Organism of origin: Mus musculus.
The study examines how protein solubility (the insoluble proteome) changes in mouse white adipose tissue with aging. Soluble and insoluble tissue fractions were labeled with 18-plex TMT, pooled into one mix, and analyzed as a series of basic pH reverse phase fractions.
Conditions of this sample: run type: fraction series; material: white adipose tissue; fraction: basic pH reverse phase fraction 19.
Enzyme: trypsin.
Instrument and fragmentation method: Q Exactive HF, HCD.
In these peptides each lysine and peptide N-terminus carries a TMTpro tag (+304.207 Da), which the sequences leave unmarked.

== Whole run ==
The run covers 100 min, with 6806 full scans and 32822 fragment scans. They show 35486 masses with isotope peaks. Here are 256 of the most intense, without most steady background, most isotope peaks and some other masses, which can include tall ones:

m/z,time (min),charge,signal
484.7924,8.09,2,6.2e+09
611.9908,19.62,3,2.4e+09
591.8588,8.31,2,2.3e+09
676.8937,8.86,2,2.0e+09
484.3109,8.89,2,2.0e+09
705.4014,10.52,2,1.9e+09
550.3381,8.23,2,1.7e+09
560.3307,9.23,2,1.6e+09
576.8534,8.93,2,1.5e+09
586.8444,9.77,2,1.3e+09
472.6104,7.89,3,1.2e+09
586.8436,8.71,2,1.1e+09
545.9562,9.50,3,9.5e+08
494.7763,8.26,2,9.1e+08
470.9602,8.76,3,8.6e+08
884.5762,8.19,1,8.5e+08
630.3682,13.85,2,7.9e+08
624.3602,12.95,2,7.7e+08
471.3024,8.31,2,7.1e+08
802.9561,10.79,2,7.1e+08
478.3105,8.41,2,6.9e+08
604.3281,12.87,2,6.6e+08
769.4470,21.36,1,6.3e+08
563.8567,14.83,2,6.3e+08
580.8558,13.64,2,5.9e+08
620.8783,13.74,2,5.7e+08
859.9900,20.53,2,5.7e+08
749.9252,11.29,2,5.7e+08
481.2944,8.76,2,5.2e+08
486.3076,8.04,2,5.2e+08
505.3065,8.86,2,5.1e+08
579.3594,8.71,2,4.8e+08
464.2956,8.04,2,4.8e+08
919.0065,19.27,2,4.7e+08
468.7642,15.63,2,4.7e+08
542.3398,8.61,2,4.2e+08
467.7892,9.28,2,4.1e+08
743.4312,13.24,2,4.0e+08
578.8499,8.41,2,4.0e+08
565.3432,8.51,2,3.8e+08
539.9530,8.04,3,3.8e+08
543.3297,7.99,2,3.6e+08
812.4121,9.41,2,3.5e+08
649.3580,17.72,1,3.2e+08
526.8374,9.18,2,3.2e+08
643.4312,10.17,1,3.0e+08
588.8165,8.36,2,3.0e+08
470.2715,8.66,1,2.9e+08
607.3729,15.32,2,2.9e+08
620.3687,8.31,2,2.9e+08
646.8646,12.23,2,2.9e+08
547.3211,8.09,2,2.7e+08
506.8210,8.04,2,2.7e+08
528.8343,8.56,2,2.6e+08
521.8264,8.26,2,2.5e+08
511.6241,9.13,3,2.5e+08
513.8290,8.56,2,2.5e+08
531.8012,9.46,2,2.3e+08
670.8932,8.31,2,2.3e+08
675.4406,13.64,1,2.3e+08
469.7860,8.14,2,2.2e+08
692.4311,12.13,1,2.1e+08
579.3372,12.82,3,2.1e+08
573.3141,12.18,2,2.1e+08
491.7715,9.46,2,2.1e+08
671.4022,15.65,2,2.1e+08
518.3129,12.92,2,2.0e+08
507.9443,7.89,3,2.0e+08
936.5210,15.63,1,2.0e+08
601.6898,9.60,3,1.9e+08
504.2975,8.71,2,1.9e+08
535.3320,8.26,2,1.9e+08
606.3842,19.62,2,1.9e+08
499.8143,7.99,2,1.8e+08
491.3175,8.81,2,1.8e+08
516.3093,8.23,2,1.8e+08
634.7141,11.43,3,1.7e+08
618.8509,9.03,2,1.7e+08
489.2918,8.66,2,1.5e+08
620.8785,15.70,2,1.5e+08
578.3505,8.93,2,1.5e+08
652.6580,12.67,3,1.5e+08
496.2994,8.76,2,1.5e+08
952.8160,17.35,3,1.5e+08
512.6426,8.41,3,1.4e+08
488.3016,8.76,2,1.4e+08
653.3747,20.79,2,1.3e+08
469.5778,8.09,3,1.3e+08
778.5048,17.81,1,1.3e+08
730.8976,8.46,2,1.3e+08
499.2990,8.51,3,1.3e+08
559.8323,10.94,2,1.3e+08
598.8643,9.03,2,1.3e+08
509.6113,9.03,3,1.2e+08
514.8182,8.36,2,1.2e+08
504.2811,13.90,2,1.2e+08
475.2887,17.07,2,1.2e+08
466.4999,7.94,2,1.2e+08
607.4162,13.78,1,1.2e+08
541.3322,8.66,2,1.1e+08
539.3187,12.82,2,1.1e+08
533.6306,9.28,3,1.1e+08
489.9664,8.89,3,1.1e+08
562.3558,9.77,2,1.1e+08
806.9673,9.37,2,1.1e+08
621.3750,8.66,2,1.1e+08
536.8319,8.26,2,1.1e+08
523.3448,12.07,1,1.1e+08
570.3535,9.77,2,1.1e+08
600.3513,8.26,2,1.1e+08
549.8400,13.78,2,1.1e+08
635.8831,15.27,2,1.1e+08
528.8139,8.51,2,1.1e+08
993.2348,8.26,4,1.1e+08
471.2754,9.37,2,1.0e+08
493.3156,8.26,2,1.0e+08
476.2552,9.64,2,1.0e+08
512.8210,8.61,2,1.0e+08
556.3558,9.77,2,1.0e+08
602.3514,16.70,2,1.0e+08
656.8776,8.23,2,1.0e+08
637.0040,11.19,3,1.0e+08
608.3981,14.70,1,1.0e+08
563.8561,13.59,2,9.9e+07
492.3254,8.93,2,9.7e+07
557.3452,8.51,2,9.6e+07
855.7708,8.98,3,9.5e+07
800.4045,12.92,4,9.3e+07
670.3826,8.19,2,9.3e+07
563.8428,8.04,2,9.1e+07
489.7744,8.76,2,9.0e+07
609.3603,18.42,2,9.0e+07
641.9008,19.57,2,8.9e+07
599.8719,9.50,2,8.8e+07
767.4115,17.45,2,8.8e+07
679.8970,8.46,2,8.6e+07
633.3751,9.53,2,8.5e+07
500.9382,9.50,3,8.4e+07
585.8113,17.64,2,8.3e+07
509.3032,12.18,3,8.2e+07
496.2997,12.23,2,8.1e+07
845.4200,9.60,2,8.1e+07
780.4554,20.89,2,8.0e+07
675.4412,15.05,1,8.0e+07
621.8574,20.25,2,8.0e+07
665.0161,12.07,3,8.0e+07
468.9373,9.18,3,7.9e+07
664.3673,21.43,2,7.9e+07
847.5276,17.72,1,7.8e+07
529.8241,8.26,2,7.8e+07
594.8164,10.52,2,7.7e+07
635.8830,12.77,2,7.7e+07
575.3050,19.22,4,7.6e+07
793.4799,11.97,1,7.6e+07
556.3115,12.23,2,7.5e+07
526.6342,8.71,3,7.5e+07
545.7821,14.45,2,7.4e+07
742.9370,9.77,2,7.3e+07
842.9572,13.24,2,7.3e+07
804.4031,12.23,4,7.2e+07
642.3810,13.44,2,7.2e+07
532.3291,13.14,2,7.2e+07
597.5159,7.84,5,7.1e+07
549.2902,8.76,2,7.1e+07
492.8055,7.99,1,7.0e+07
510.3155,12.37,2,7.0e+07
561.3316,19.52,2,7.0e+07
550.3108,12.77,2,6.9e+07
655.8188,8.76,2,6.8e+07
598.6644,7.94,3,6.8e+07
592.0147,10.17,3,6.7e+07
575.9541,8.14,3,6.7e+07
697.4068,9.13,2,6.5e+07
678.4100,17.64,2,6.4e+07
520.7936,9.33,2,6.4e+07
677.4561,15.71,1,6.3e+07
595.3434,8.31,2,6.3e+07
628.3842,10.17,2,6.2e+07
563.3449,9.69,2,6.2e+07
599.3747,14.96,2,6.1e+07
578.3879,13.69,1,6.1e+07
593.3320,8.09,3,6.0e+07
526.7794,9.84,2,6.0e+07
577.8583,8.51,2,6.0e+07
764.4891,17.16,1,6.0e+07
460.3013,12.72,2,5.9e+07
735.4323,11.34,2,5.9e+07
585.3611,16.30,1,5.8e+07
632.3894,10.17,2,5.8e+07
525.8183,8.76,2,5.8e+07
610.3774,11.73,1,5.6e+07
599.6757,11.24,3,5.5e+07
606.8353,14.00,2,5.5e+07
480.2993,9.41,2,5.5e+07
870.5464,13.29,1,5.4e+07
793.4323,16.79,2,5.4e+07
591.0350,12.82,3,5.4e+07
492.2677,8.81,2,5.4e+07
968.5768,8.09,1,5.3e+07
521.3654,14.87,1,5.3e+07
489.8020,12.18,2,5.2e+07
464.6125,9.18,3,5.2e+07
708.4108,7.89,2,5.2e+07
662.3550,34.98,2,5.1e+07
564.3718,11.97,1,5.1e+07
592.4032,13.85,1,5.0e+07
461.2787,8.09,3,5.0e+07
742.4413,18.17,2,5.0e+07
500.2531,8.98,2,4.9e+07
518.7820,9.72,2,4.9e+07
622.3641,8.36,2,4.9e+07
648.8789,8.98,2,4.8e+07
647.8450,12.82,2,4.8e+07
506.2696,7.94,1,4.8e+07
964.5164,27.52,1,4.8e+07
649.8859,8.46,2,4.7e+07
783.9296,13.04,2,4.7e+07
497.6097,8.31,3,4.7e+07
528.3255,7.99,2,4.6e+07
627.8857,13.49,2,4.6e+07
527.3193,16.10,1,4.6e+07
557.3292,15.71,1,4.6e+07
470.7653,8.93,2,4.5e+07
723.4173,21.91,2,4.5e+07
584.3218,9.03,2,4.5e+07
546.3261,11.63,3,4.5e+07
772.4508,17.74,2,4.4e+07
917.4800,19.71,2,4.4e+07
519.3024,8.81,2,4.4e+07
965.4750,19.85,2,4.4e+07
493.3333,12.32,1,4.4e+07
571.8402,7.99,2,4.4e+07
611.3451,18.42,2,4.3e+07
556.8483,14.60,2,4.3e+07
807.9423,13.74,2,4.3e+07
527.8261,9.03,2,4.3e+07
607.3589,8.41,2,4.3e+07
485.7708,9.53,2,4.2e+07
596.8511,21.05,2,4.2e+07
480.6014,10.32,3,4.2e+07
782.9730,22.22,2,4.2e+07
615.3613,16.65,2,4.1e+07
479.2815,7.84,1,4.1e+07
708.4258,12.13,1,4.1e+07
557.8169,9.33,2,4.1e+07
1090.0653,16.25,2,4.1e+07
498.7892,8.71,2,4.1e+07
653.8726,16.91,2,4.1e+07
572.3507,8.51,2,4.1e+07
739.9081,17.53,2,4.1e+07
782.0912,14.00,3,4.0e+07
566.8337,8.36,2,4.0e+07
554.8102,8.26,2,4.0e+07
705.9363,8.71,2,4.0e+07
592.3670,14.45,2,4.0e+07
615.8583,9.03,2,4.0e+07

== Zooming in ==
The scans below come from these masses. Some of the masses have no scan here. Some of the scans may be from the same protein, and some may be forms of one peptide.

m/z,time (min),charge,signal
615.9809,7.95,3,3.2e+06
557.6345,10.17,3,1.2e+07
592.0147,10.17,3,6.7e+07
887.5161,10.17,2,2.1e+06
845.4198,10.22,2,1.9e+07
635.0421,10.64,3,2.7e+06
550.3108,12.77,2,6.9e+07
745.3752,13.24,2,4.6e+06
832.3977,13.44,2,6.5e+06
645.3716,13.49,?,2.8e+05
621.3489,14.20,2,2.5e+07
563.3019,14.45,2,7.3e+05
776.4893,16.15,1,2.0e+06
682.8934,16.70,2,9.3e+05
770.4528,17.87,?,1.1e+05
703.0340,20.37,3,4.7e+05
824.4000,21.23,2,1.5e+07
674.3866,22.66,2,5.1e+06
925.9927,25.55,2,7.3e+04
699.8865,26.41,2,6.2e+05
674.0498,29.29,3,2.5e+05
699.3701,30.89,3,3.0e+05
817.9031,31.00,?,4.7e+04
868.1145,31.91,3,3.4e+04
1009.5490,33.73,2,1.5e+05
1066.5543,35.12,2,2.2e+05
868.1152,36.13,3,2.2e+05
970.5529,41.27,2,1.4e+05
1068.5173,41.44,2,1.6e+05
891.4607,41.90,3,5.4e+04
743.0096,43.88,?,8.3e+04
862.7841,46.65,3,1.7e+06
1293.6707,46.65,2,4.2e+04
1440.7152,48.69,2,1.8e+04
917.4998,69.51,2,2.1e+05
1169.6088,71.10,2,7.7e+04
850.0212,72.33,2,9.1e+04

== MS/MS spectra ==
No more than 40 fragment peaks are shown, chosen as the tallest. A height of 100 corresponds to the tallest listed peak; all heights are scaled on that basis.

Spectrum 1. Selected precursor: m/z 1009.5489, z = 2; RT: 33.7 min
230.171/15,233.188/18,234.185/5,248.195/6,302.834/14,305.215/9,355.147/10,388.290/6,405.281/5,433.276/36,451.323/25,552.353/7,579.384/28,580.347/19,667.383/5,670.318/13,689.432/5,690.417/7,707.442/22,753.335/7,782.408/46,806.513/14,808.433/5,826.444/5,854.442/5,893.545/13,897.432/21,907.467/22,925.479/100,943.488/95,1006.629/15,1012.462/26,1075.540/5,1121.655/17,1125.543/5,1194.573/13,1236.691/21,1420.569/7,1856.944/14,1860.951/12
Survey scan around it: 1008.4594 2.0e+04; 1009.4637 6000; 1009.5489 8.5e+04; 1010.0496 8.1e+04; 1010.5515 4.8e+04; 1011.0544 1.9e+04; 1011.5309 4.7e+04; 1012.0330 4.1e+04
Peak labels:
* 451.32 = y1
* 579.38 = y2
* 707.44 = y3
* 806.51 = y4
* 893.55 = y5
* 1006.63 = y6
* 1121.66 = y7
* 1236.69 = y8
* 433.28 = b1
* 580.35 = b2
* 667.38 = b3
* 782.41 = b4
* 897.43 = b5
* 1012.46 = b6
* 1125.54 = b7
* 689.43 = y3-H2O
* 690.42 = y3-NH3
* 1194.57 = b8-H2O
* 405.28 = a1
* 552.35 = a2
* 305.22 = cleaved tag
ID: QFSDDDLSVQQK, probability 0.99
From: Semenoclotin (Q62216)

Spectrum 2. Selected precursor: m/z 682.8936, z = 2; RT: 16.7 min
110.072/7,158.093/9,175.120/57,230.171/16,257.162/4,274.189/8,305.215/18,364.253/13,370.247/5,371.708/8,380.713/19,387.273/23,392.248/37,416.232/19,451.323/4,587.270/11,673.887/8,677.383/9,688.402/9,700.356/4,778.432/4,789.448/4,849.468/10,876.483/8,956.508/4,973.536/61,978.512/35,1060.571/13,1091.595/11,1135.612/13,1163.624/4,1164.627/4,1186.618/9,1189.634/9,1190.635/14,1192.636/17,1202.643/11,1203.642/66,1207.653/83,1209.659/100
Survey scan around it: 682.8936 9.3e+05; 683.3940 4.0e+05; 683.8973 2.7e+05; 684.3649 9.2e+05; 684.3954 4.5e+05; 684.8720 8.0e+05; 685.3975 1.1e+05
Peak labels:
* 175.12 = y1
* 274.19 = y2
* 387.27 = y3
* 688.40 = y6
* 789.45 = y7
* 876.48 = y8
* 973.54 = y9
* 392.25 = b1
* 677.38 = b4
* 778.43 = b5
* 849.47 = b6
* 978.51 = b7
* 1091.60 = b8
* 158.09 = y1-NH3
* 257.16 = y2-NH3
* 370.25 = y3-NH3
* 956.51 = y9-NH3
* 364.25 = a1
* 673.89 = precursor-H2O 2+
* 587.27 = internal PSTTAE
* 305.22 = cleaved tag
ID: SPSTTAELVR, probability 0.99
From: AHNAK nucleoprotein 2 (Ahnak2, A0A7N9VR94)

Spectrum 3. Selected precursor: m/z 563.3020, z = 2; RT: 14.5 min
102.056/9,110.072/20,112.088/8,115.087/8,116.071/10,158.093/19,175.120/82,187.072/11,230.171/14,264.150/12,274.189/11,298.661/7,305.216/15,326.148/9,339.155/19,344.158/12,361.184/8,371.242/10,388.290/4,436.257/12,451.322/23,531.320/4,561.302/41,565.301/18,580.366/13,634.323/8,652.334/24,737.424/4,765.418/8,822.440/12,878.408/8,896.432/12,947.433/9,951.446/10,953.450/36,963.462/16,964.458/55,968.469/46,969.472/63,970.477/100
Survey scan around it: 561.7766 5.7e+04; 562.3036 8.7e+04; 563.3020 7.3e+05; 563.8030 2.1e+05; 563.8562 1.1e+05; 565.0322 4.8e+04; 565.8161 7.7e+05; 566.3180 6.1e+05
Peak labels:
* 175.12 = y1
* 361.18 = y3
* 561.30 = y5
* 436.26 = b1
* 565.30 = b2
* 652.33 = b3
* 765.42 = b4
* 822.44 = b5
* 158.09 = y1-NH3
* 344.16 = y3-NH3
* 634.32 = b3-H2O
* 737.42 = a4
* 102.06 = immonium E
* 112.09 = immonium R-NH3
* 305.22 = cleaved tag
ID: MESLGER, probability 0.99
From: Isoform 2 of Glutaminase kidney isoform, mitochondrial (Gls, D3Z7P3-2)

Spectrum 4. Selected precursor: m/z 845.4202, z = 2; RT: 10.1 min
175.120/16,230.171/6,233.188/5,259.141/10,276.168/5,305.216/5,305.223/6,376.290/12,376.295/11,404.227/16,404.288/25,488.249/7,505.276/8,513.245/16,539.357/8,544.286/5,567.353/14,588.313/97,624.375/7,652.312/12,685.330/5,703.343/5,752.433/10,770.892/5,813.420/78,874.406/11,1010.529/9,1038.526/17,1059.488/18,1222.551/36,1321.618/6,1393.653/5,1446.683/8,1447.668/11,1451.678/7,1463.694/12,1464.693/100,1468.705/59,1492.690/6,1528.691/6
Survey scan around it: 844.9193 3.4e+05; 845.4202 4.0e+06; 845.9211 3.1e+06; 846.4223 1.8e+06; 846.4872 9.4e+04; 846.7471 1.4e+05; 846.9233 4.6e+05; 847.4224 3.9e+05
Peak labels:
* 175.12 = y1
* 276.17 = y2
* 404.23 = y3
* 505.28 = y4
* 652.31 = y5
* 404.29 = b1
* 567.35 = b2
* 624.38 = b3
* 752.43 = b4
* 1038.53 = b8
* 259.14 = y2-NH3
* 488.25 = y4-NH3
* 588.31 = y5-CH4SO
* 703.34 = y6-CH4SO
* 874.41 = y9-CH4SO
* 1059.49 = y11-CH4SO
* 1222.55 = y12-CH4SO
* 376.29 = a1
* 539.36 = a2
* 1010.53 = a8
* 813.42 = precursor-CH4SO 2+
* 305.22 = cleaved tag
ID: VYGQGGGDM(+15.99)TQTR, probability 0.99
From: Semenoclotin (Q62216)

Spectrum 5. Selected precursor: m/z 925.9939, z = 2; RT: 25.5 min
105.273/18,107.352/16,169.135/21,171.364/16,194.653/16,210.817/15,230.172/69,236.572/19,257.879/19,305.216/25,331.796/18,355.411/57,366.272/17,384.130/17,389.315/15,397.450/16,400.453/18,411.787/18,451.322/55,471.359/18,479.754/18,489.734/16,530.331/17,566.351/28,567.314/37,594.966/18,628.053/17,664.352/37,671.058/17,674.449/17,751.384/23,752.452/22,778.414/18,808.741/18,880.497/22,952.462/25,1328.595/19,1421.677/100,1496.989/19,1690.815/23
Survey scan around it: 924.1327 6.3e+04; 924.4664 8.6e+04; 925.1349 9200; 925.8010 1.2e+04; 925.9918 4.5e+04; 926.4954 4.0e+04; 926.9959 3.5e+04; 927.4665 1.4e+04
Peak labels:
* 451.32 = y1
* 566.35 = y2
* 752.45 = y4
* 664.35 = b3
* 751.38 = b4
* 952.46 = b6
* 305.22 = cleaved tag
ID: TEESSNFSVDK, probability 0.99
From: Thyroxine-binding globulin (Serpina7, P61939)

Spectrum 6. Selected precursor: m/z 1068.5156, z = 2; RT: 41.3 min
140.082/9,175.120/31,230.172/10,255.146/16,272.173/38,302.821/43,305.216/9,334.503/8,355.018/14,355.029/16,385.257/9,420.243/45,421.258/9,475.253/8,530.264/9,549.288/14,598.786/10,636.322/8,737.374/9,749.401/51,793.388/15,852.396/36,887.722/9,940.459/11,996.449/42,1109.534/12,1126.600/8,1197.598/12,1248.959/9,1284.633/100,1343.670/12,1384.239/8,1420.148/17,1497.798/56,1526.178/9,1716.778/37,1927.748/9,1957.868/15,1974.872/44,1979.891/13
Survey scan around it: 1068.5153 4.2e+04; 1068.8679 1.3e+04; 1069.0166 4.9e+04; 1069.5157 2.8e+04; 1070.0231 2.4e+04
Peak labels:
* 175.12 = y1
* 272.17 = y2
* 385.26 = y3
* 940.46 = y8
* 1197.60 = y11
* 1284.63 = y12
* 1716.78 = y16
* 420.24 = b1
* 549.29 = b2
* 636.32 = b3
* 737.37 = b4
* 852.40 = b5
* 996.45 = b7
* 1109.53 = b8
* 255.15 = y2-NH3
* 305.22 = cleaved tag
ID: DESTDSGLSMSSYSIPR, probability 0.99
From: Transcriptional coactivator YAP1 (Yap1, P46938)

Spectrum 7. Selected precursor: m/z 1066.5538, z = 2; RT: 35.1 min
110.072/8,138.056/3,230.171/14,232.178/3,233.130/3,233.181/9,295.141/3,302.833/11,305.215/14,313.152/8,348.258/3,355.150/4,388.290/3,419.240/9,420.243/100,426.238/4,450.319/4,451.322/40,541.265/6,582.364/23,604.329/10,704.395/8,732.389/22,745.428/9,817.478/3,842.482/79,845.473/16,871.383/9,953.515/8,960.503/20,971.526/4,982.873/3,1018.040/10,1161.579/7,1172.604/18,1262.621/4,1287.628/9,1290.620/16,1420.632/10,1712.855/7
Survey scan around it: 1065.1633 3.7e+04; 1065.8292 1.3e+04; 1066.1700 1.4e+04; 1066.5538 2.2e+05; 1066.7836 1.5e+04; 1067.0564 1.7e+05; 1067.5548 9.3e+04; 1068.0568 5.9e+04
Peak labels:
* 451.32 = y1
* 582.36 = y2
* 745.43 = y3
* 842.48 = y4
* 971.53 = y5
* 1172.60 = y7
* 1287.63 = y8
* 1712.86 = y12
* 420.24 = b1
* 604.33 = b3
* 732.39 = b4
* 845.47 = b5
* 960.50 = b6
* 1161.58 = b8
* 1290.62 = b9
* 953.52 = y5-H2O
* 704.40 = a4
* 817.48 = a5
* 1262.62 = a9
* 295.14 = internal PSQ-H2O
* 313.15 = internal PSQ
* 426.24 = internal PSQI
* 541.27 = internal PSQID
* 305.22 = cleaved tag
ID: DPSQIDSNEPYMK, probability 0.99
From: Eukaryotic translation initiation factor 3 subunit I (Eif3i, Q9QZD9)

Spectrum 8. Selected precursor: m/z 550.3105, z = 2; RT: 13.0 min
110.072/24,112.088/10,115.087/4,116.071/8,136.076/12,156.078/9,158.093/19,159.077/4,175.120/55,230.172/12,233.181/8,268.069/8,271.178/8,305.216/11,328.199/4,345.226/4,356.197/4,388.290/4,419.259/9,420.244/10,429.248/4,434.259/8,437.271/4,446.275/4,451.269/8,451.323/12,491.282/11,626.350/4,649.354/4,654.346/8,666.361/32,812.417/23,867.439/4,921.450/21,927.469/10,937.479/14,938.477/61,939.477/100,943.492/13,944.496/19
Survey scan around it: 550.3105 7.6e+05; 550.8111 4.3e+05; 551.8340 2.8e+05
Peak labels:
* 175.12 = y1
* 345.23 = y3
* 446.28 = y4
* 666.36 = y6
* 434.26 = b1
* 491.28 = b2
* 654.35 = b3
* 812.42 = b5
* 158.09 = y1-NH3
* 271.18 = y2-NH3
* 328.20 = y3-NH3
* 429.25 = y4-NH3
* 626.35 = a3
* 112.09 = immonium R-NH3
* 136.08 = immonium Y
* 305.22 = cleaved tag
ID: EGYTGLR, probability 0.99
From: Laminin subunit beta-2 (Lamb2, Q61292)

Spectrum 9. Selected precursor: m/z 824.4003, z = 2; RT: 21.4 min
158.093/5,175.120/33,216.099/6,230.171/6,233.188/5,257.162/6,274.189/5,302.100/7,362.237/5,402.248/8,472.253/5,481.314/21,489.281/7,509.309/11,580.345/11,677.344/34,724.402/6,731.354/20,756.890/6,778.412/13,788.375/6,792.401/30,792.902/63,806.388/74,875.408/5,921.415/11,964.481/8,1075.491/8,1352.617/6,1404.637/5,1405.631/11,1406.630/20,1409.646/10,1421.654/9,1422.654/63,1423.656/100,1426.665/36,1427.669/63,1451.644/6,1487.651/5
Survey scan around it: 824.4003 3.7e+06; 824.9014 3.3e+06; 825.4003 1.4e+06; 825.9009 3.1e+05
Peak labels:
* 175.12 = y1
* 274.19 = y2
* 402.25 = y3
* 489.28 = y4
* 677.34 = y6
* 806.39 = y7
* 921.42 = y8
* 362.24 = b1
* 509.31 = b2
* 580.35 = b3
* 158.09 = y1-NH3
* 257.16 = y2-NH3
* 472.25 = y4-NH3
* 788.38 = y7-H2O
* 1075.49 = y10-CH4SO
* 778.41 = b5-CH4SO
* 964.48 = b7-CH4SO
* 481.31 = a2
* 792.40 = precursor-CH4SO 2+
* 302.10 = internal DEG
ID: GFAM(+15.99)DEGMSQVR, probability 0.99
From: Semenoclotin (Q62216)

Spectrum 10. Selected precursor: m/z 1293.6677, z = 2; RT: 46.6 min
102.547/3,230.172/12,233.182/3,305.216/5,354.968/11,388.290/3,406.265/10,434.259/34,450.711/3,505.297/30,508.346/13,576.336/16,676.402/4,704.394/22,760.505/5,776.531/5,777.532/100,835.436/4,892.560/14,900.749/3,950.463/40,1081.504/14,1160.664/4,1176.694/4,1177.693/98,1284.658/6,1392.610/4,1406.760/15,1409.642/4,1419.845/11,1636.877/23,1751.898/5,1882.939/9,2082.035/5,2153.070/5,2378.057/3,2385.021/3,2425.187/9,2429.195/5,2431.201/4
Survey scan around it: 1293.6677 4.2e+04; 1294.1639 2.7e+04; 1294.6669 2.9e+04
Peak labels:
* 508.35 = y2
* 777.53 = y4
* 892.56 = y5
* 1177.69 = y8
* 1406.76 = y10
* 1636.88 = y12
* 1751.90 = y13
* 1882.94 = y14
* 2082.04 = y16
* 2153.07 = y17
* 434.26 = b1
* 505.30 = b2
* 576.34 = b3
* 704.39 = b4
* 835.44 = b5
* 950.46 = b6
* 1081.50 = b7
* 1409.64 = b10
* 760.51 = y4-NH3
* 1160.66 = y8-NH3
* 1392.61 = b10-NH3
* 406.27 = a1
* 676.40 = a4
* 1284.66 = precursor-H2O 2+
* 305.22 = cleaved tag
ID: EAAQMDMVNDGVEDLRGK, probability 0.99
From: Glutathione S-transferase P 1 (Gstp1, P19157)

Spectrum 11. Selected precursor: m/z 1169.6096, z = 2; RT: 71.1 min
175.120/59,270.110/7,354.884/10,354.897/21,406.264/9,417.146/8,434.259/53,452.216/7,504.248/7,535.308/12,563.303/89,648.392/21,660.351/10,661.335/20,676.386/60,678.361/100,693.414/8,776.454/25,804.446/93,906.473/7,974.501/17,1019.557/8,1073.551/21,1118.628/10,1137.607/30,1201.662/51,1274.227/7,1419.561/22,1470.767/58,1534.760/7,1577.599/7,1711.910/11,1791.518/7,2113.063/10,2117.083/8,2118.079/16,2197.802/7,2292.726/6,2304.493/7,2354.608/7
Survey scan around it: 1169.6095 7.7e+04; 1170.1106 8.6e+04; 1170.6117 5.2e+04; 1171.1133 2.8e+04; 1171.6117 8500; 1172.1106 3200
Peak labels:
* 175.12 = y1
* 678.36 = y5
* 906.47 = y7
* 1019.56 = y8
* 1118.63 = y9
* 1534.76 = y13
* 434.26 = b1
* 563.30 = b2
* 676.39 = b3
* 804.45 = b4
* 1073.55 = b7
* 660.35 = y5-H2O
* 661.34 = y5-NH3
* 1201.66 = y10-CH4SO
* 1470.77 = y13-CH4SO
* 1711.91 = y15-CH4SO
* 406.26 = a1
* 535.31 = a2
* 648.39 = a3
* 776.45 = a4
* 1137.61 = precursor-CH4SO 2+
* 270.11 = internal PGD
* 417.15 = internal PGDM(+15.99)
* 504.25 = internal IDQF
ID: EEIQPGDM(+15.99)VIIDQFIDR, probability 0.99
From: S-methyl-5'-thioadenosine phosphorylase (Mtap, Q9CQ65)

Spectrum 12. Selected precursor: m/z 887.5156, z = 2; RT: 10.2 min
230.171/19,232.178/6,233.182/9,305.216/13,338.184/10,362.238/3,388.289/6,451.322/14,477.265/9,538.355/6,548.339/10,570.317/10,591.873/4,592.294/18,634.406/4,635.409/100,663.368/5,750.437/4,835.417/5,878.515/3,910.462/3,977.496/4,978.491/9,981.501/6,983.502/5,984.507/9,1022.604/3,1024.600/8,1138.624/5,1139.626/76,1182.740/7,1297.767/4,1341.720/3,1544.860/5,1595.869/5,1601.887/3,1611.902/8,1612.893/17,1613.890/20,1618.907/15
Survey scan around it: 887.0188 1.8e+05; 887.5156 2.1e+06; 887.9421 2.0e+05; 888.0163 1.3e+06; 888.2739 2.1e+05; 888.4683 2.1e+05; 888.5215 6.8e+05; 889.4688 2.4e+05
Peak labels:
* 451.32 = y1
* 538.36 = y2
* 635.41 = y3
* 750.44 = y4
* 1182.74 = y5
* 591.87 = y5 2+
* 1297.77 = y6
* 362.24 = b1
* 477.27 = b2
* 592.29 = b3
* 1024.60 = b4
* 1139.63 = b5
* 570.32 = b5 2+
* 878.52 = precursor-H2O 2+
* 548.34 = internal DK
* 663.37 = internal DDK
* 305.22 = cleaved tag
ID: GDDKDPSK, probability 0.99
From: Cytochrome b5 type B (Cyb5b, Q9CQX2)

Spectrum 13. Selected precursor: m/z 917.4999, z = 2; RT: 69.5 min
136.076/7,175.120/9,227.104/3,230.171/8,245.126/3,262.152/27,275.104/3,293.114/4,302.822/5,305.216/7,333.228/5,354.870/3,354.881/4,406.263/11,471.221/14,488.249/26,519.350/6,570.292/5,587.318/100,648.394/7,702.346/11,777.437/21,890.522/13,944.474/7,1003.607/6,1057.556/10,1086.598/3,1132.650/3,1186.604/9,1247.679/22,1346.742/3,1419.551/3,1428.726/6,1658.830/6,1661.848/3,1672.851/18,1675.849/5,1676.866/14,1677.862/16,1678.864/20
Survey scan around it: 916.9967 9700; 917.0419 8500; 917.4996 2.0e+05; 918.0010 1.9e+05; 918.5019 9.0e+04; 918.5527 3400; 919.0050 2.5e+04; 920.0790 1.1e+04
Peak labels:
* 175.12 = y1
* 262.15 = y2
* 488.25 = y4
* 587.32 = y5
* 702.35 = y6
* 944.47 = y8
* 1057.56 = y9
* 1186.60 = y10
* 1428.73 = y12
* 406.26 = b1
* 519.35 = b2
* 648.39 = b3
* 777.44 = b4
* 890.52 = b5
* 1003.61 = b6
* 1132.65 = b7
* 1247.68 = b8
* 1346.74 = b9
* 245.13 = y2-NH3
* 471.22 = y4-NH3
* 570.29 = y5-NH3
* 227.10 = internal PE
* 305.22 = cleaved tag
ID: TLEEILEDVPESR, probability 0.99
From: Stimulator of interferon genes protein (Sting1, Q3TBT3)

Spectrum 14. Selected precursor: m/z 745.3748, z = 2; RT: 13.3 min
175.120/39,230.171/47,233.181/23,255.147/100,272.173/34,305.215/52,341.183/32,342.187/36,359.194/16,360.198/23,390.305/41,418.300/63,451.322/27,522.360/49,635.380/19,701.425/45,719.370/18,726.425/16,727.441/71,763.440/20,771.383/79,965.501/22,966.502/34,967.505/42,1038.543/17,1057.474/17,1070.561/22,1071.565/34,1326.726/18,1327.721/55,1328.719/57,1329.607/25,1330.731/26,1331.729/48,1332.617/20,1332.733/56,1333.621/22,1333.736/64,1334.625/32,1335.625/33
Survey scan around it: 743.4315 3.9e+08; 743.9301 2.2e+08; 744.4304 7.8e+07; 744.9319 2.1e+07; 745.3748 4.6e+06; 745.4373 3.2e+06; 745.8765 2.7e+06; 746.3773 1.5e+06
Peak labels:
* 175.12 = y1
* 771.38 = y6
* 1057.47 = y9
* 719.37 = b4
* 305.22 = cleaved tag
ID: QGNDFGTQYR, probability 0.90
From: Mitochondrial peptide methionine sulfoxide reductase (Msra, Q9D6Y7)

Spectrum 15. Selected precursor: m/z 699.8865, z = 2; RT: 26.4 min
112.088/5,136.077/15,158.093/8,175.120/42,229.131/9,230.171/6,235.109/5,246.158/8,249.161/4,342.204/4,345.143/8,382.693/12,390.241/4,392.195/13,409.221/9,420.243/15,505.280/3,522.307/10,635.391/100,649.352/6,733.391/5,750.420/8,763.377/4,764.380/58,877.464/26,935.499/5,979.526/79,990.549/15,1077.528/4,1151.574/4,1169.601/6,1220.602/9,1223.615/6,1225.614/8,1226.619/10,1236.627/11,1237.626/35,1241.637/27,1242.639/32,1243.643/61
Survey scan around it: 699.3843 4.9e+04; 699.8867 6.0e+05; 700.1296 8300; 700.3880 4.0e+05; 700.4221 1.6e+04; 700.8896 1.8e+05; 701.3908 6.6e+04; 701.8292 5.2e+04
Peak labels:
* 175.12 = y1
* 246.16 = y2
* 409.22 = y3
* 522.31 = y4
* 635.39 = y5
* 750.42 = y6
* 979.53 = y8
* 420.24 = b1
* 649.35 = b3
* 764.38 = b4
* 877.46 = b5
* 990.55 = b6
* 158.09 = y1-NH3
* 229.13 = y2-NH3
* 392.20 = y3-NH3
* 505.28 = y4-NH3
* 733.39 = y6-NH3
* 235.11 = internal YA
* 342.20 = internal DIL
* 345.14 = internal TQD
* 390.24 = internal ILY
* 112.09 = immonium R-NH3
* 136.08 = immonium Y
ID: DTQDILYAR, probability 0.99
From: Citramalyl-CoA lyase, mitochondrial (Clybl, Q8R4N0)

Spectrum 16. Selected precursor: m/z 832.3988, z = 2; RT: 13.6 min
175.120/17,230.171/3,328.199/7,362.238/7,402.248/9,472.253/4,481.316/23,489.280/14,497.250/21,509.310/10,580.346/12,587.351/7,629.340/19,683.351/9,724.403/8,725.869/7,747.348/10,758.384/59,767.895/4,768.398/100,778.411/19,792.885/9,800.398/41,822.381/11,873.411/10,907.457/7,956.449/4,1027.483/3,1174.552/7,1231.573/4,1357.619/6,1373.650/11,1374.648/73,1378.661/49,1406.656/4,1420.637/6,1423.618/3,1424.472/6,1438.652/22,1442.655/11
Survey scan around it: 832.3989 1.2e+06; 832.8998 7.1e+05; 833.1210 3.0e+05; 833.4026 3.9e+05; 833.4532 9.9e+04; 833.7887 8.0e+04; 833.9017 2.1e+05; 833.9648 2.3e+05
Compared with scan 9, this peptide measures about 16.00 Da heavier. The peaks in common include that scan's b1, b2, b3, y1, y3 and y4. Moved by the same mass: scan 9's y7 to 822.38.
Peak labels:
* 175.12 = y1
* 402.25 = y3
* 489.28 = y4
* 822.38 = y7
* 362.24 = b1
* 509.31 = b2
* 580.35 = b3
* 472.25 = y4-NH3
* 629.34 = y6-CH4SO
* 758.38 = y7-CH4SO
* 873.41 = y8-CH4SO
* 778.41 = b5-CH4SO
* 907.46 = b6-CH4SO
* 481.32 = a2
* 800.40 = precursor-CH4SO 2+
ID: GFAM(+15.99)DEGM(+15.99)SQVR, probability 0.99
From: Semenoclotin (Q62216)

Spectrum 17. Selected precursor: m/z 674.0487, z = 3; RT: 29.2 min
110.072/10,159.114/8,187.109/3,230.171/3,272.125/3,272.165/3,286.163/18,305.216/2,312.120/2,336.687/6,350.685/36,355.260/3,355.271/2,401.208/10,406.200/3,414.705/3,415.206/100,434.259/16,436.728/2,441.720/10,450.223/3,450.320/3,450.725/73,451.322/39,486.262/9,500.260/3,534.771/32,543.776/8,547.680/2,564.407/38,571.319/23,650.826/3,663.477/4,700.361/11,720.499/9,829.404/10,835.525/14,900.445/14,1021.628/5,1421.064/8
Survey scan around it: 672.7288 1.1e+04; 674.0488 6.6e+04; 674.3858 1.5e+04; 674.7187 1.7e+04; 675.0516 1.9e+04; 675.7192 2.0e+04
Peak labels:
* 451.32 = y1
* 564.41 = y2
* 663.48 = y3
* 720.50 = y4
* 835.53 = y5
* 1021.63 = y7
* 434.26 = b1
* 571.32 = b2
* 286.16 = b2 2+
* 700.36 = b3
* 350.69 = b3 2+
* 829.40 = b4
* 415.21 = b4 2+
* 900.45 = b5
* 450.73 = b5 2+
* 500.26 = b6 2+
* 543.78 = b7 2+
* 650.83 = b9 2+
* 406.20 = b4-H2O 2+
* 441.72 = b5-H2O 2+
* 534.77 = b7-H2O 2+
* 159.11 = internal VS-CO
* 187.11 = internal VS
* 272.13 = internal VDG
* 401.21 = internal VSVD
* 110.07 = immonium H
* 305.22 = cleaved tag
ID: EHEEAVSVDGVLK, probability 0.99
From: S-methyl-5'-thioadenosine phosphorylase (Mtap, Q9CQ65)

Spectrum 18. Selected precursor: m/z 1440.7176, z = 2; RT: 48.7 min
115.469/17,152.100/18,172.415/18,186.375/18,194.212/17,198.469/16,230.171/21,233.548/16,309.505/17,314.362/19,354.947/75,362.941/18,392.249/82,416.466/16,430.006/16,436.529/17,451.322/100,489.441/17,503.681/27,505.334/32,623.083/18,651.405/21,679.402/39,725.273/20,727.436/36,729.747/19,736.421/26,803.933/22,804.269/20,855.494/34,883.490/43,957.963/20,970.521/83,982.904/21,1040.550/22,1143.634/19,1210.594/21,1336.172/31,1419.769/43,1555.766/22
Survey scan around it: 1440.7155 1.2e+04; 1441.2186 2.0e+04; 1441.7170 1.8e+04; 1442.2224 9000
Peak labels:
* 451.32 = y1
* 727.44 = y3
* 1555.77 = y10
* 392.25 = b1
* 505.33 = b2
* 679.40 = b4
* 736.42 = b5
* 883.49 = b6
* 970.52 = b7
* 1210.59 = y7-H2O
* 651.41 = a4
* 855.49 = a6
ID: SLSSGFSPEEAQQQDEEFEK, probability 0.90
From: 182 kDa tankyrase-1-binding protein (Tnks1bp1, P58871)

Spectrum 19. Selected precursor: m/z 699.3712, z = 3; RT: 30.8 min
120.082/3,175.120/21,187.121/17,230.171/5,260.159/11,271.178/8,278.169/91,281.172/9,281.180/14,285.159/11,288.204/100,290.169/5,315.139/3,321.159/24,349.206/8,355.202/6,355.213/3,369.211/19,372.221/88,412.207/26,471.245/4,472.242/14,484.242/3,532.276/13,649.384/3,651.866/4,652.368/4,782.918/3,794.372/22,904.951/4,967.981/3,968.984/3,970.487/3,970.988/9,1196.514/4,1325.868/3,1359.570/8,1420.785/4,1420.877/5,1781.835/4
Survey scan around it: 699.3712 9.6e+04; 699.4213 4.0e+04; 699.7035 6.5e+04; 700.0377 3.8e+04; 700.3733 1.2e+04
Peak labels:
* 175.12 = y1
* 288.20 = y2
* 532.28 = y4
* 794.37 = y6
* 1196.51 = y10
* 1359.57 = y11
* 651.87 = b6 2+
* 782.92 = b8 2+
* 904.95 = b10 2+
* 271.18 = y2-NH3
* 120.08 = immonium F
* 652.37 = b6 2+ isotope
ID: KYTGEDFDEDLR, probability 0.99
From: Cytoplasmic dynein 1 heavy chain 1 (Dync1h1, Q9JHU4)

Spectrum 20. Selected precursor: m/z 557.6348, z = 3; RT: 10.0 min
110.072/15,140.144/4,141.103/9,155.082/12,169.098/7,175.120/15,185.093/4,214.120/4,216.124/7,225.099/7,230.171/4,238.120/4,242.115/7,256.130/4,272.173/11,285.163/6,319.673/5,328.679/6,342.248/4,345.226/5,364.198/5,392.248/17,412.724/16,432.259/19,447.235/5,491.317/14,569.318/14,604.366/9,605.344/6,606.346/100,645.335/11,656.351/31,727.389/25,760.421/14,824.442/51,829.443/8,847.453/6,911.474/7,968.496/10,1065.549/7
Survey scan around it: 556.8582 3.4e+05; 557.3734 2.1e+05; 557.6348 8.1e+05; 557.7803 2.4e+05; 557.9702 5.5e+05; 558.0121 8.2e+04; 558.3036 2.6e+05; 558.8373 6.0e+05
Peak labels:
* 175.12 = y1
* 345.23 = y3
* 432.26 = y4
* 569.32 = y5
* 285.16 = y5 2+
* 656.35 = y6
* 328.68 = y6 2+
* 727.39 = y7
* 364.20 = y7 2+
* 824.44 = y8
* 412.72 = y8 2+
* 911.47 = y9
* 968.50 = y10
* 1065.55 = y11
* 392.25 = b1
* 491.32 = b2
* 606.35 = b3
* 760.42 = b5
* 847.45 = b6
* 319.67 = y6-H2O 2+
* 447.24 = y9-H2O 2+
* 829.44 = b6-H2O
* 141.10 = internal PA-CO
* 155.08 = internal PG
* 169.10 = internal PA
* 185.09 = internal SP
* 225.10 = internal SH
* 238.12 = internal SPA-H2O
* 242.12 = internal PGS
* 256.13 = internal SPA
* 110.07 = immonium H
ID: SVDPGSPASHSGLR, probability 0.99
From: Na(+)/H(+) exchange regulatory cofactor NHE-RF2 (Nherf2, Q9JHL1)

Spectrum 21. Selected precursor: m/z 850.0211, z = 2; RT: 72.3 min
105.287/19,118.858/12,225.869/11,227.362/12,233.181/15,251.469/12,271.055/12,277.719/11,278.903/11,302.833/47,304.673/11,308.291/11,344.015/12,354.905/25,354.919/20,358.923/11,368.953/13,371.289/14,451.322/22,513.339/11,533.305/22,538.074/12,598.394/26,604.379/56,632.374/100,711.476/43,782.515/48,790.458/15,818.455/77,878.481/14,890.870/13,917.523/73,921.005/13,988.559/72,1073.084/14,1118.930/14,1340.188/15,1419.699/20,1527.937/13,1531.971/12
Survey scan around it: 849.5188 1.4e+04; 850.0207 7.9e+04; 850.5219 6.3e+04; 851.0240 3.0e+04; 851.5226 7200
Peak labels:
* 451.32 = y1
* 598.39 = y2
* 711.48 = y3
* 782.52 = y4
* 533.31 = b3
* 632.37 = b4
* 818.46 = b5
* 917.52 = b6
* 988.56 = b7
* 604.38 = a4
* 790.46 = a5
ID: GGNVWVALFK, probability 0.99
From: Collagen alpha-1(VIII) chain (Col8a1, Q00780)

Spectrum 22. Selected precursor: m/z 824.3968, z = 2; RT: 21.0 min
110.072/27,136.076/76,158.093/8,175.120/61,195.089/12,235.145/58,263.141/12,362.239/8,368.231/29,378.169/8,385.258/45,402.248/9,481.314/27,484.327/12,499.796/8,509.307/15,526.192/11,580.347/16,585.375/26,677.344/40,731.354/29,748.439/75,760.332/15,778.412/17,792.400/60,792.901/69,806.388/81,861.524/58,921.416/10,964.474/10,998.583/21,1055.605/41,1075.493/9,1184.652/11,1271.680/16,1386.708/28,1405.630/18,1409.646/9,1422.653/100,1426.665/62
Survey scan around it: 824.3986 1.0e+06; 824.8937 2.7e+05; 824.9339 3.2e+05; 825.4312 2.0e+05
The same precursor as scan 9 and at about the same time. Recurring here: scan 9's b1, b2, b3, y1, y3, y6, y7 and y8.
Peak labels:
* 175.12 = y1
* 402.25 = y3
* 677.34 = y6
* 806.39 = y7
* 921.42 = y8
* 362.24 = b1
* 509.31 = b2
* 580.35 = b3
* 158.09 = y1-NH3
* 1075.49 = y10-CH4SO
* 778.41 = b5-CH4SO
* 964.47 = b7-CH4SO
* 481.31 = a2
* 792.40 = precursor-CH4SO 2+
* 792.90 = precursor-CH4SO 2+ isotope
ID: GFAM(+15.99)DEGMSQVR, probability 0.99
From: Semenoclotin (Q62216)

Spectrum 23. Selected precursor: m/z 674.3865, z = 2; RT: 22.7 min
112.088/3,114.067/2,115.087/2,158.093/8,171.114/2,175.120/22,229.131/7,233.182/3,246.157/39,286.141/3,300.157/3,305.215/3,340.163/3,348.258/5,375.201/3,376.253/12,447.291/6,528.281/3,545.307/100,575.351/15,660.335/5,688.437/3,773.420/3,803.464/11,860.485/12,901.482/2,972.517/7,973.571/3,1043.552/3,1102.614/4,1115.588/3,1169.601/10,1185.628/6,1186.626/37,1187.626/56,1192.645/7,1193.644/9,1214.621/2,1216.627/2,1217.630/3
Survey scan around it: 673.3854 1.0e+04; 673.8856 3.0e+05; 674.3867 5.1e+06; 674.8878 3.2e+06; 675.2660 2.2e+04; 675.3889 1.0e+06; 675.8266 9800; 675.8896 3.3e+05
Peak labels:
* 175.12 = y1
* 246.16 = y2
* 375.20 = y3
* 545.31 = y5
* 660.34 = y6
* 773.42 = y7
* 901.48 = y8
* 972.52 = y9
* 376.25 = b1
* 447.29 = b2
* 575.35 = b3
* 688.44 = b4
* 803.46 = b5
* 860.49 = b6
* 973.57 = b7
* 1102.61 = b8
* 158.09 = y1-NH3
* 229.13 = y2-NH3
* 528.28 = y5-NH3
* 348.26 = a1
* 171.11 = internal GL
* 286.14 = internal LDG
* 300.16 = internal GLE
* 112.09 = immonium R-NH3
* 305.22 = cleaved tag
ID: AAQLDGLEAR, probability 0.99
From: Laminin subunit beta-2 (Lamb2, Q61292)

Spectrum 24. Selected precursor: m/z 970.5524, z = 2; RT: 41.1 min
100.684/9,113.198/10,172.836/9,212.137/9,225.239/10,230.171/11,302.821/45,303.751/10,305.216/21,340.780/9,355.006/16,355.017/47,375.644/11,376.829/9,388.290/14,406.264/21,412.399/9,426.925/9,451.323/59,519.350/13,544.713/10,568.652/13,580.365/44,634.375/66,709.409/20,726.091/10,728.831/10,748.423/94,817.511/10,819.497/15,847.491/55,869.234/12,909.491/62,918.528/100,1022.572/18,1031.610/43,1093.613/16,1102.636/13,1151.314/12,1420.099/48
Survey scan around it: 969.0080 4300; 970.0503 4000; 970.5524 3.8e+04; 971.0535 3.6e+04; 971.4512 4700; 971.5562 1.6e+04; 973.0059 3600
Peak labels:
* 451.32 = y1
* 580.37 = y2
* 709.41 = y3
* 909.49 = y5
* 1022.57 = y6
* 1093.61 = y7
* 406.26 = b1
* 519.35 = b2
* 634.38 = b3
* 748.42 = b4
* 847.49 = b5
* 918.53 = b6
* 1031.61 = b7
* 819.50 = a5
* 305.22 = cleaved tag
ID: TLDNVAIAEEEK, probability 0.99
From: (E3-independent) E2 ubiquitin-conjugating enzyme UBE2O (Ube2o, Q6ZPJ3)

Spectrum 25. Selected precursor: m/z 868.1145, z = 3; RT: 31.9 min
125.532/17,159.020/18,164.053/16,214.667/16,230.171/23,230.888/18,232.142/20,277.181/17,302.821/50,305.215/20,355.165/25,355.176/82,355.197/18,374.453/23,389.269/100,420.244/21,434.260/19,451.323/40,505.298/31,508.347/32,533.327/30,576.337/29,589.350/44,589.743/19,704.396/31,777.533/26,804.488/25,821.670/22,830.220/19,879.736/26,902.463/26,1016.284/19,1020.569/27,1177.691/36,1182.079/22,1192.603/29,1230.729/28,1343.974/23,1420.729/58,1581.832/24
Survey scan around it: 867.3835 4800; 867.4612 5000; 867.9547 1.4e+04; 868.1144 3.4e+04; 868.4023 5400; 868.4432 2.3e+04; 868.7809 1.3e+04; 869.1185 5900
Relative to scan 10, the neutral mass is about 16.00 Da heavier. Recurring here: scan 10's b1, b2, b3, b4, y2, y4 and y8.
Peak labels:
* 451.32 = y1
* 508.35 = y2
* 777.53 = y4
* 389.27 = y4 2+
* 1177.69 = y8
* 589.35 = y8 2+
* 434.26 = b1
* 505.30 = b2
* 576.34 = b3
* 704.40 = b4
* 902.46 = b6-CH4SO
* 305.22 = cleaved tag
ID: EAAQM(+15.99)DMVNDGVEDLRGK, probability 0.65 / EAAQMDM(+15.99)VNDGVEDLRGK, probability 0.25
Localization is not certain.
From: Glutathione S-transferase P 1 (Gstp1, P19157)

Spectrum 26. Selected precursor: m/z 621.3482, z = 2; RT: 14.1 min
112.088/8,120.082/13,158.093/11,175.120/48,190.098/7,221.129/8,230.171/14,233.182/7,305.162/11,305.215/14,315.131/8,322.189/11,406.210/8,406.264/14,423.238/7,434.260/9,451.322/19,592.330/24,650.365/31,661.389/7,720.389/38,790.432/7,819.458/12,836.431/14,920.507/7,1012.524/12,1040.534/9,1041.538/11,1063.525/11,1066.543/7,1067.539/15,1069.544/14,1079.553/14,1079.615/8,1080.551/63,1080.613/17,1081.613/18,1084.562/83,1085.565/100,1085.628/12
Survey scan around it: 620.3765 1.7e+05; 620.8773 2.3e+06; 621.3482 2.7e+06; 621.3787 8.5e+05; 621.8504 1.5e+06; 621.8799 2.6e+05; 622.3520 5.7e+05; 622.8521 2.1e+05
Peak labels:
* 175.12 = y1
* 322.19 = y2
* 423.24 = y3
* 650.37 = y5
* 836.43 = y7
* 406.26 = b1
* 592.33 = b3
* 720.39 = b4
* 819.46 = b5
* 920.51 = b6
* 158.09 = y1-NH3
* 305.16 = y2-NH3
* 406.21 = y3-NH3
* 315.13 = internal GEQ
* 112.09 = immonium R-NH3
* 120.08 = immonium F
* 305.22 = cleaved tag
ID: TGEQVTFR, probability 0.99
From: Complement factor H (Cfh, P06909)

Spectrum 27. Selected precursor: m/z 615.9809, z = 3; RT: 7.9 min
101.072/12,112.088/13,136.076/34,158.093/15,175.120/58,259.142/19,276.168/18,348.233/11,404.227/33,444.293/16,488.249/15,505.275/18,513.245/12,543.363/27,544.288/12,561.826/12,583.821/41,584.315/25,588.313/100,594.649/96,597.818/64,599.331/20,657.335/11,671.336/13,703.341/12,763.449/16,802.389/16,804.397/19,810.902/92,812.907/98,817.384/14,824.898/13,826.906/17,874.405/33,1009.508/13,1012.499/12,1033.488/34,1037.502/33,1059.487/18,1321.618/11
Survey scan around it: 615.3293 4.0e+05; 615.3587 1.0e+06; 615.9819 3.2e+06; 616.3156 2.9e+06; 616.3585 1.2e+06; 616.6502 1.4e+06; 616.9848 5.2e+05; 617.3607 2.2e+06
Relative to scan 4, the neutral mass is about 156.10 Da heavier. Shared peaks include scan 4's y1, y2, y3 and y4.
Peak labels:
* 175.12 = y1
* 276.17 = y2
* 404.23 = y3
* 505.28 = y4
* 597.82 = b9 2+
* 671.34 = b10 2+
* 158.09 = y1-NH3
* 259.14 = y2-NH3
* 488.25 = y4-NH3
* 588.31 = y5-CH4SO
* 703.34 = y6-CH4SO
* 817.38 = y8-CH4SO
* 874.41 = y9-CH4SO
* 1059.49 = y11-CH4SO
* 1321.62 = y13-CH4SO
* 543.36 = b2-NH3
* 763.45 = b4-NH3
* 594.65 = precursor-CH4SO 3+
* 101.07 = immonium Q
* 112.09 = immonium R-NH3
* 136.08 = immonium Y
ID: RVYGQGGGDM(+15.99)TQTR, probability 0.90
From: Semenoclotin (Q62216)

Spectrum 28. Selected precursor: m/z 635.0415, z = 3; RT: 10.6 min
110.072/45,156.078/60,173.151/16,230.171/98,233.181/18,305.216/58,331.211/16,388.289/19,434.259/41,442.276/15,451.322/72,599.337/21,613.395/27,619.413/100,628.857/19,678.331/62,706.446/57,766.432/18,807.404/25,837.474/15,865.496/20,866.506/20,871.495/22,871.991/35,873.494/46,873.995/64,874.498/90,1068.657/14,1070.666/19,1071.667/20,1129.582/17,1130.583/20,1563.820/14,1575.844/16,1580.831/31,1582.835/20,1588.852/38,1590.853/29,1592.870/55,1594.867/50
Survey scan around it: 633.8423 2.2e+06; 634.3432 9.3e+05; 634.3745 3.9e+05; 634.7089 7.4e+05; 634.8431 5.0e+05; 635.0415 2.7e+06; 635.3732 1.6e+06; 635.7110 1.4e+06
Peak labels:
* 451.32 = y1
* 619.41 = y3
* 706.45 = y4
* 613.40 = y6 2+
* 434.26 = b1
* 678.33 = b3
* 599.34 = b5 2+
* 305.22 = cleaved tag
ID: EEDSKSPAK, probability 0.99
From: 182 kDa tankyrase-1-binding protein (Tnks1bp1, P58871)

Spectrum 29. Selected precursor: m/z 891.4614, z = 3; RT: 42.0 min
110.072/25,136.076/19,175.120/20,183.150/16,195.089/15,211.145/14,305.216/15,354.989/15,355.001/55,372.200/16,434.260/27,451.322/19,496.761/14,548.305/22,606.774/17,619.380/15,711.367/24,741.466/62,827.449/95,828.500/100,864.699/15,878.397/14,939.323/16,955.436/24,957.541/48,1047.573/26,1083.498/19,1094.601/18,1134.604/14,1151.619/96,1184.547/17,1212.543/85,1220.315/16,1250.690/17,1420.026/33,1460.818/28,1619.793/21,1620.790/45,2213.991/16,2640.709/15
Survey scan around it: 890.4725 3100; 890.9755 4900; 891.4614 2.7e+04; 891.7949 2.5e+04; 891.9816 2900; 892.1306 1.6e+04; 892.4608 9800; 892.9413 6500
Peak labels:
* 175.12 = y1
* 741.47 = y7
* 828.50 = y8
* 957.54 = y9
* 1094.60 = y10
* 1151.62 = y11
* 1250.69 = y12
* 1460.82 = y14
* 434.26 = b1
* 548.31 = b2
* 711.37 = b3
* 955.44 = b5
* 1083.50 = b6
* 1212.54 = b7
* 1134.60 = y11-NH3
* 1184.55 = a7
* 183.15 = internal PL-CO
* 195.09 = internal GH
* 211.15 = internal PL
* 110.07 = immonium H
* 136.08 = immonium Y
* 305.22 = cleaved tag
ID: ENYEDQEPLVGHESPITLAAR, probability 0.99
From: 182 kDa tankyrase-1-binding protein (Tnks1bp1, P58871)

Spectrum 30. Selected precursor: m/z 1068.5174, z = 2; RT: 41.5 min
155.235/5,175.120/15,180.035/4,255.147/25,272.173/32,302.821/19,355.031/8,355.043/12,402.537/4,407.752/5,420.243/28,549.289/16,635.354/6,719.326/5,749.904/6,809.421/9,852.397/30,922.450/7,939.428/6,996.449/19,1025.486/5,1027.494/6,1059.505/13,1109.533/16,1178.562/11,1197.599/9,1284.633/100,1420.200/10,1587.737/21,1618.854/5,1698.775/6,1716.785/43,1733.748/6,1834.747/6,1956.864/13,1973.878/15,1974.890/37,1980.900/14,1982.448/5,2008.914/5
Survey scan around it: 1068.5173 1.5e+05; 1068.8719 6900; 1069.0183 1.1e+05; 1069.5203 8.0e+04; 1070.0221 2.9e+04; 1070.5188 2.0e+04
The same precursor as scan 6 and at about the same time. Recurring here: scan 6's b5, b7, b8, y1, y2, y11, y12 and y16.
Peak labels:
* 175.12 = y1
* 272.17 = y2
* 635.35 = y5
* 809.42 = y7
* 1027.49 = y9
* 1197.60 = y11
* 1284.63 = y12
* 1587.74 = y15
* 1716.79 = y16
* 420.24 = b1
* 549.29 = b2
* 852.40 = b5
* 939.43 = b6
* 996.45 = b7
* 1109.53 = b8
* 255.15 = y2-NH3
* 922.45 = y8-H2O
* 1698.78 = y16-H2O
* 1178.56 = b9-H2O
* 1733.75 = b14-H2O
* 1059.51 = precursor-H2O 2+
ID: DESTDSGLSMSSYSIPR, probability 0.99
From: Transcriptional coactivator YAP1 (Yap1, P46938)

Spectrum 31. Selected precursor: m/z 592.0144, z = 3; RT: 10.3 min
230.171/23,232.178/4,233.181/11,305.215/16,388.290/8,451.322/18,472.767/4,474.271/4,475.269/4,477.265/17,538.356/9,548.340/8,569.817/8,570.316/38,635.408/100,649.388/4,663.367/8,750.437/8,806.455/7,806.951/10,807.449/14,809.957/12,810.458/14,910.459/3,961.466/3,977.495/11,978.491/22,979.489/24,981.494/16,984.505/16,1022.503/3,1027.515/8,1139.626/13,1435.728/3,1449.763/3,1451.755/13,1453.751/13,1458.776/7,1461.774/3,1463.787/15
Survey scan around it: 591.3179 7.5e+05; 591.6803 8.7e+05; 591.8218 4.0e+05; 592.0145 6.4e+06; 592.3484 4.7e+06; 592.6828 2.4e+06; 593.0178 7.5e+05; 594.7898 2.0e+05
The same neutral mass as scan 12, in a different charge state and at about the same time. The peaks in common include scan 12's b2, b5, b5 2+, y1, y2, y3 and y4.
Peak labels:
* 451.32 = y1
* 538.36 = y2
* 635.41 = y3
* 750.44 = y4
* 649.39 = y6 2+
* 477.27 = b2
* 1139.63 = b5
* 570.32 = b5 2+
* 663.37 = internal DDK
* 305.22 = cleaved tag
ID: GDDKDPSK, probability 0.99
From: Cytochrome b5 type B (Cyb5b, Q9CQX2)

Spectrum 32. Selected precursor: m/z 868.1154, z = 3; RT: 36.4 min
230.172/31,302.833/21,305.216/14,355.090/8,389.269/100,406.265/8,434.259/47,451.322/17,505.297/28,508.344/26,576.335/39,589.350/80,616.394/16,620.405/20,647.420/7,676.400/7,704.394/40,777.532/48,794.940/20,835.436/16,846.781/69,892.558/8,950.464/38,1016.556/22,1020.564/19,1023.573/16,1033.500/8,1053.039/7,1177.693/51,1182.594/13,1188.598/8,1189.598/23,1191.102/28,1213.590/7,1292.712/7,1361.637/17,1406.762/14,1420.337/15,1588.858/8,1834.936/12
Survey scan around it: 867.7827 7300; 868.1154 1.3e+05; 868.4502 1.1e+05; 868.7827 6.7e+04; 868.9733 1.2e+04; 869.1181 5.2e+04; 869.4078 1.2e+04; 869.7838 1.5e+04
Relative to scan 10, the neutral mass is about 16.00 Da heavier. The peaks in common include that scan's b4, b5, b6, y2, y4, y5, y8 and y10.
Peak labels:
* 451.32 = y1
* 508.34 = y2
* 777.53 = y4
* 389.27 = y4 2+
* 892.56 = y5
* 1177.69 = y8
* 589.35 = y8 2+
* 1292.71 = y9
* 1406.76 = y10
* 434.26 = b1
* 505.30 = b2
* 576.34 = b3
* 704.39 = b4
* 835.44 = b5
* 950.46 = b6
* 647.42 = y3-NH3
* 1834.94 = y14-CH4SO
* 1033.50 = b7-CH4SO
* 1361.64 = b10-CH4SO
* 406.27 = a1
* 676.40 = a4
* 846.78 = precursor-CH4SO 3+
* 305.22 = cleaved tag
ID: EAAQMDM(+15.99)VNDGVEDLRGK, probability 0.99
From: Glutathione S-transferase P 1 (Gstp1, P19157)

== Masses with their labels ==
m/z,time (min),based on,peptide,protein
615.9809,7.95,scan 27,RVYGQGGGDM(+15.99)TQTR,Semenoclotin (Q62216)
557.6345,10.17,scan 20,SVDPGSPASHSGLR,Nherf2
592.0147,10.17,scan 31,GDDKDPSK,Cyb5b
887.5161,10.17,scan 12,GDDKDPSK,Cyb5b
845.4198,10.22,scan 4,VYGQGGGDM(+15.99)TQTR,Semenoclotin (Q62216)
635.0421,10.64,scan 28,EEDSKSPAK,Tnks1bp1
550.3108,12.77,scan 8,EGYTGLR,Lamb2
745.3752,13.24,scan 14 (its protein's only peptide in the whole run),QGNDFGTQYR,Msra (rests on one peptide)
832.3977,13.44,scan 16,GFAM(+15.99)DEGM(+15.99)SQVR,Semenoclotin (Q62216)
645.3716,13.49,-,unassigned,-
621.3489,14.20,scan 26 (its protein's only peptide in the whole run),TGEQVTFR,Cfh (rests on one peptide)
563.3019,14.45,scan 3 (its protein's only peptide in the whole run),MESLGER,Gls (rests on one peptide)
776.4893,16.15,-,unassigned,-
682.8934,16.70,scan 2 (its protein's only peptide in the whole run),SPSTTAELVR,Ahnak2 (rests on one peptide)
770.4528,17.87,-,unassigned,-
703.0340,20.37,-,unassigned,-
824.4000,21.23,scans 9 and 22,GFAM(+15.99)DEGMSQVR,Semenoclotin (Q62216)
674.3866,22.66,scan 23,AAQLDGLEAR,Lamb2
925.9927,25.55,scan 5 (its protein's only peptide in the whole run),TEESSNFSVDK,Serpina7 (rests on one peptide)
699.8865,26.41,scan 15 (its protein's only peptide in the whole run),DTQDILYAR,Clybl (rests on one peptide)
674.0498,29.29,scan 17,EHEEAVSVDGVLK,Mtap
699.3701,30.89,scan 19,KYTGEDFDEDLR,Dync1h1
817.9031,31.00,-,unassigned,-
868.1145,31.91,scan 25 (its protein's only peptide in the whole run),EAAQM(+15.99)DMVNDGVEDLRGK (site uncertain),Gstp1 (rests on one peptide)
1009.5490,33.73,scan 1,QFSDDDLSVQQK,Semenoclotin (Q62216)
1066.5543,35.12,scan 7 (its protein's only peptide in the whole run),DPSQIDSNEPYMK,Eif3i (rests on one peptide)
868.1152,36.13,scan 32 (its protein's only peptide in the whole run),EAAQMDM(+15.99)VNDGVEDLRGK,Gstp1 (rests on one peptide)
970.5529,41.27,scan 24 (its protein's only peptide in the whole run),TLDNVAIAEEEK,Ube2o (rests on one peptide)
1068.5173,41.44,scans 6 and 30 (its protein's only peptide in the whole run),DESTDSGLSMSSYSIPR,Yap1 (rests on one peptide)
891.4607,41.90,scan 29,ENYEDQEPLVGHESPITLAAR,Tnks1bp1
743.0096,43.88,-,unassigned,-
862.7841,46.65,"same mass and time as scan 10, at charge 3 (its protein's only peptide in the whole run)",EAAQMDMVNDGVEDLRGK,Gstp1 (rests on one peptide)
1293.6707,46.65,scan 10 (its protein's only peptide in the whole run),EAAQMDMVNDGVEDLRGK,Gstp1 (rests on one peptide)
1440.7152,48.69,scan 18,SLSSGFSPEEAQQQDEEFEK,Tnks1bp1
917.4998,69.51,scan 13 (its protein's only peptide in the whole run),TLEEILEDVPESR,Sting1 (rests on one peptide)
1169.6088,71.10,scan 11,EEIQPGDM(+15.99)VIIDQFIDR,Mtap
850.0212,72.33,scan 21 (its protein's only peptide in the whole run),GGNVWVALFK,Col8a1 (rests on one peptide)

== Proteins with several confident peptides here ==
- Scans 1, 4, 9, 16, 22 and 27: 4 peptides of Semenoclotin (Q62216). These scans cover residues 70-83, 284-295 and 297-308 of its 375 residues.
- Scans 8 and 23: 2 peptides of Laminin subunit beta-2 (Lamb2, Q61292). These scans cover residues 959-965 and 1771-1780 of its 1799 residues.
- Scans 11 and 17: 2 peptides of S-methyl-5'-thioadenosine phosphorylase (Mtap, Q9CQ65). These scans cover residues 100-116 and 226-238 of its 283 residues.
- Scans 18, 28 and 29: 3 peptides of 182 kDa tankyrase-1-binding protein (Tnks1bp1, P58871). These scans cover residues 209-217, 589-609 and 974-993 of its 1720 residues.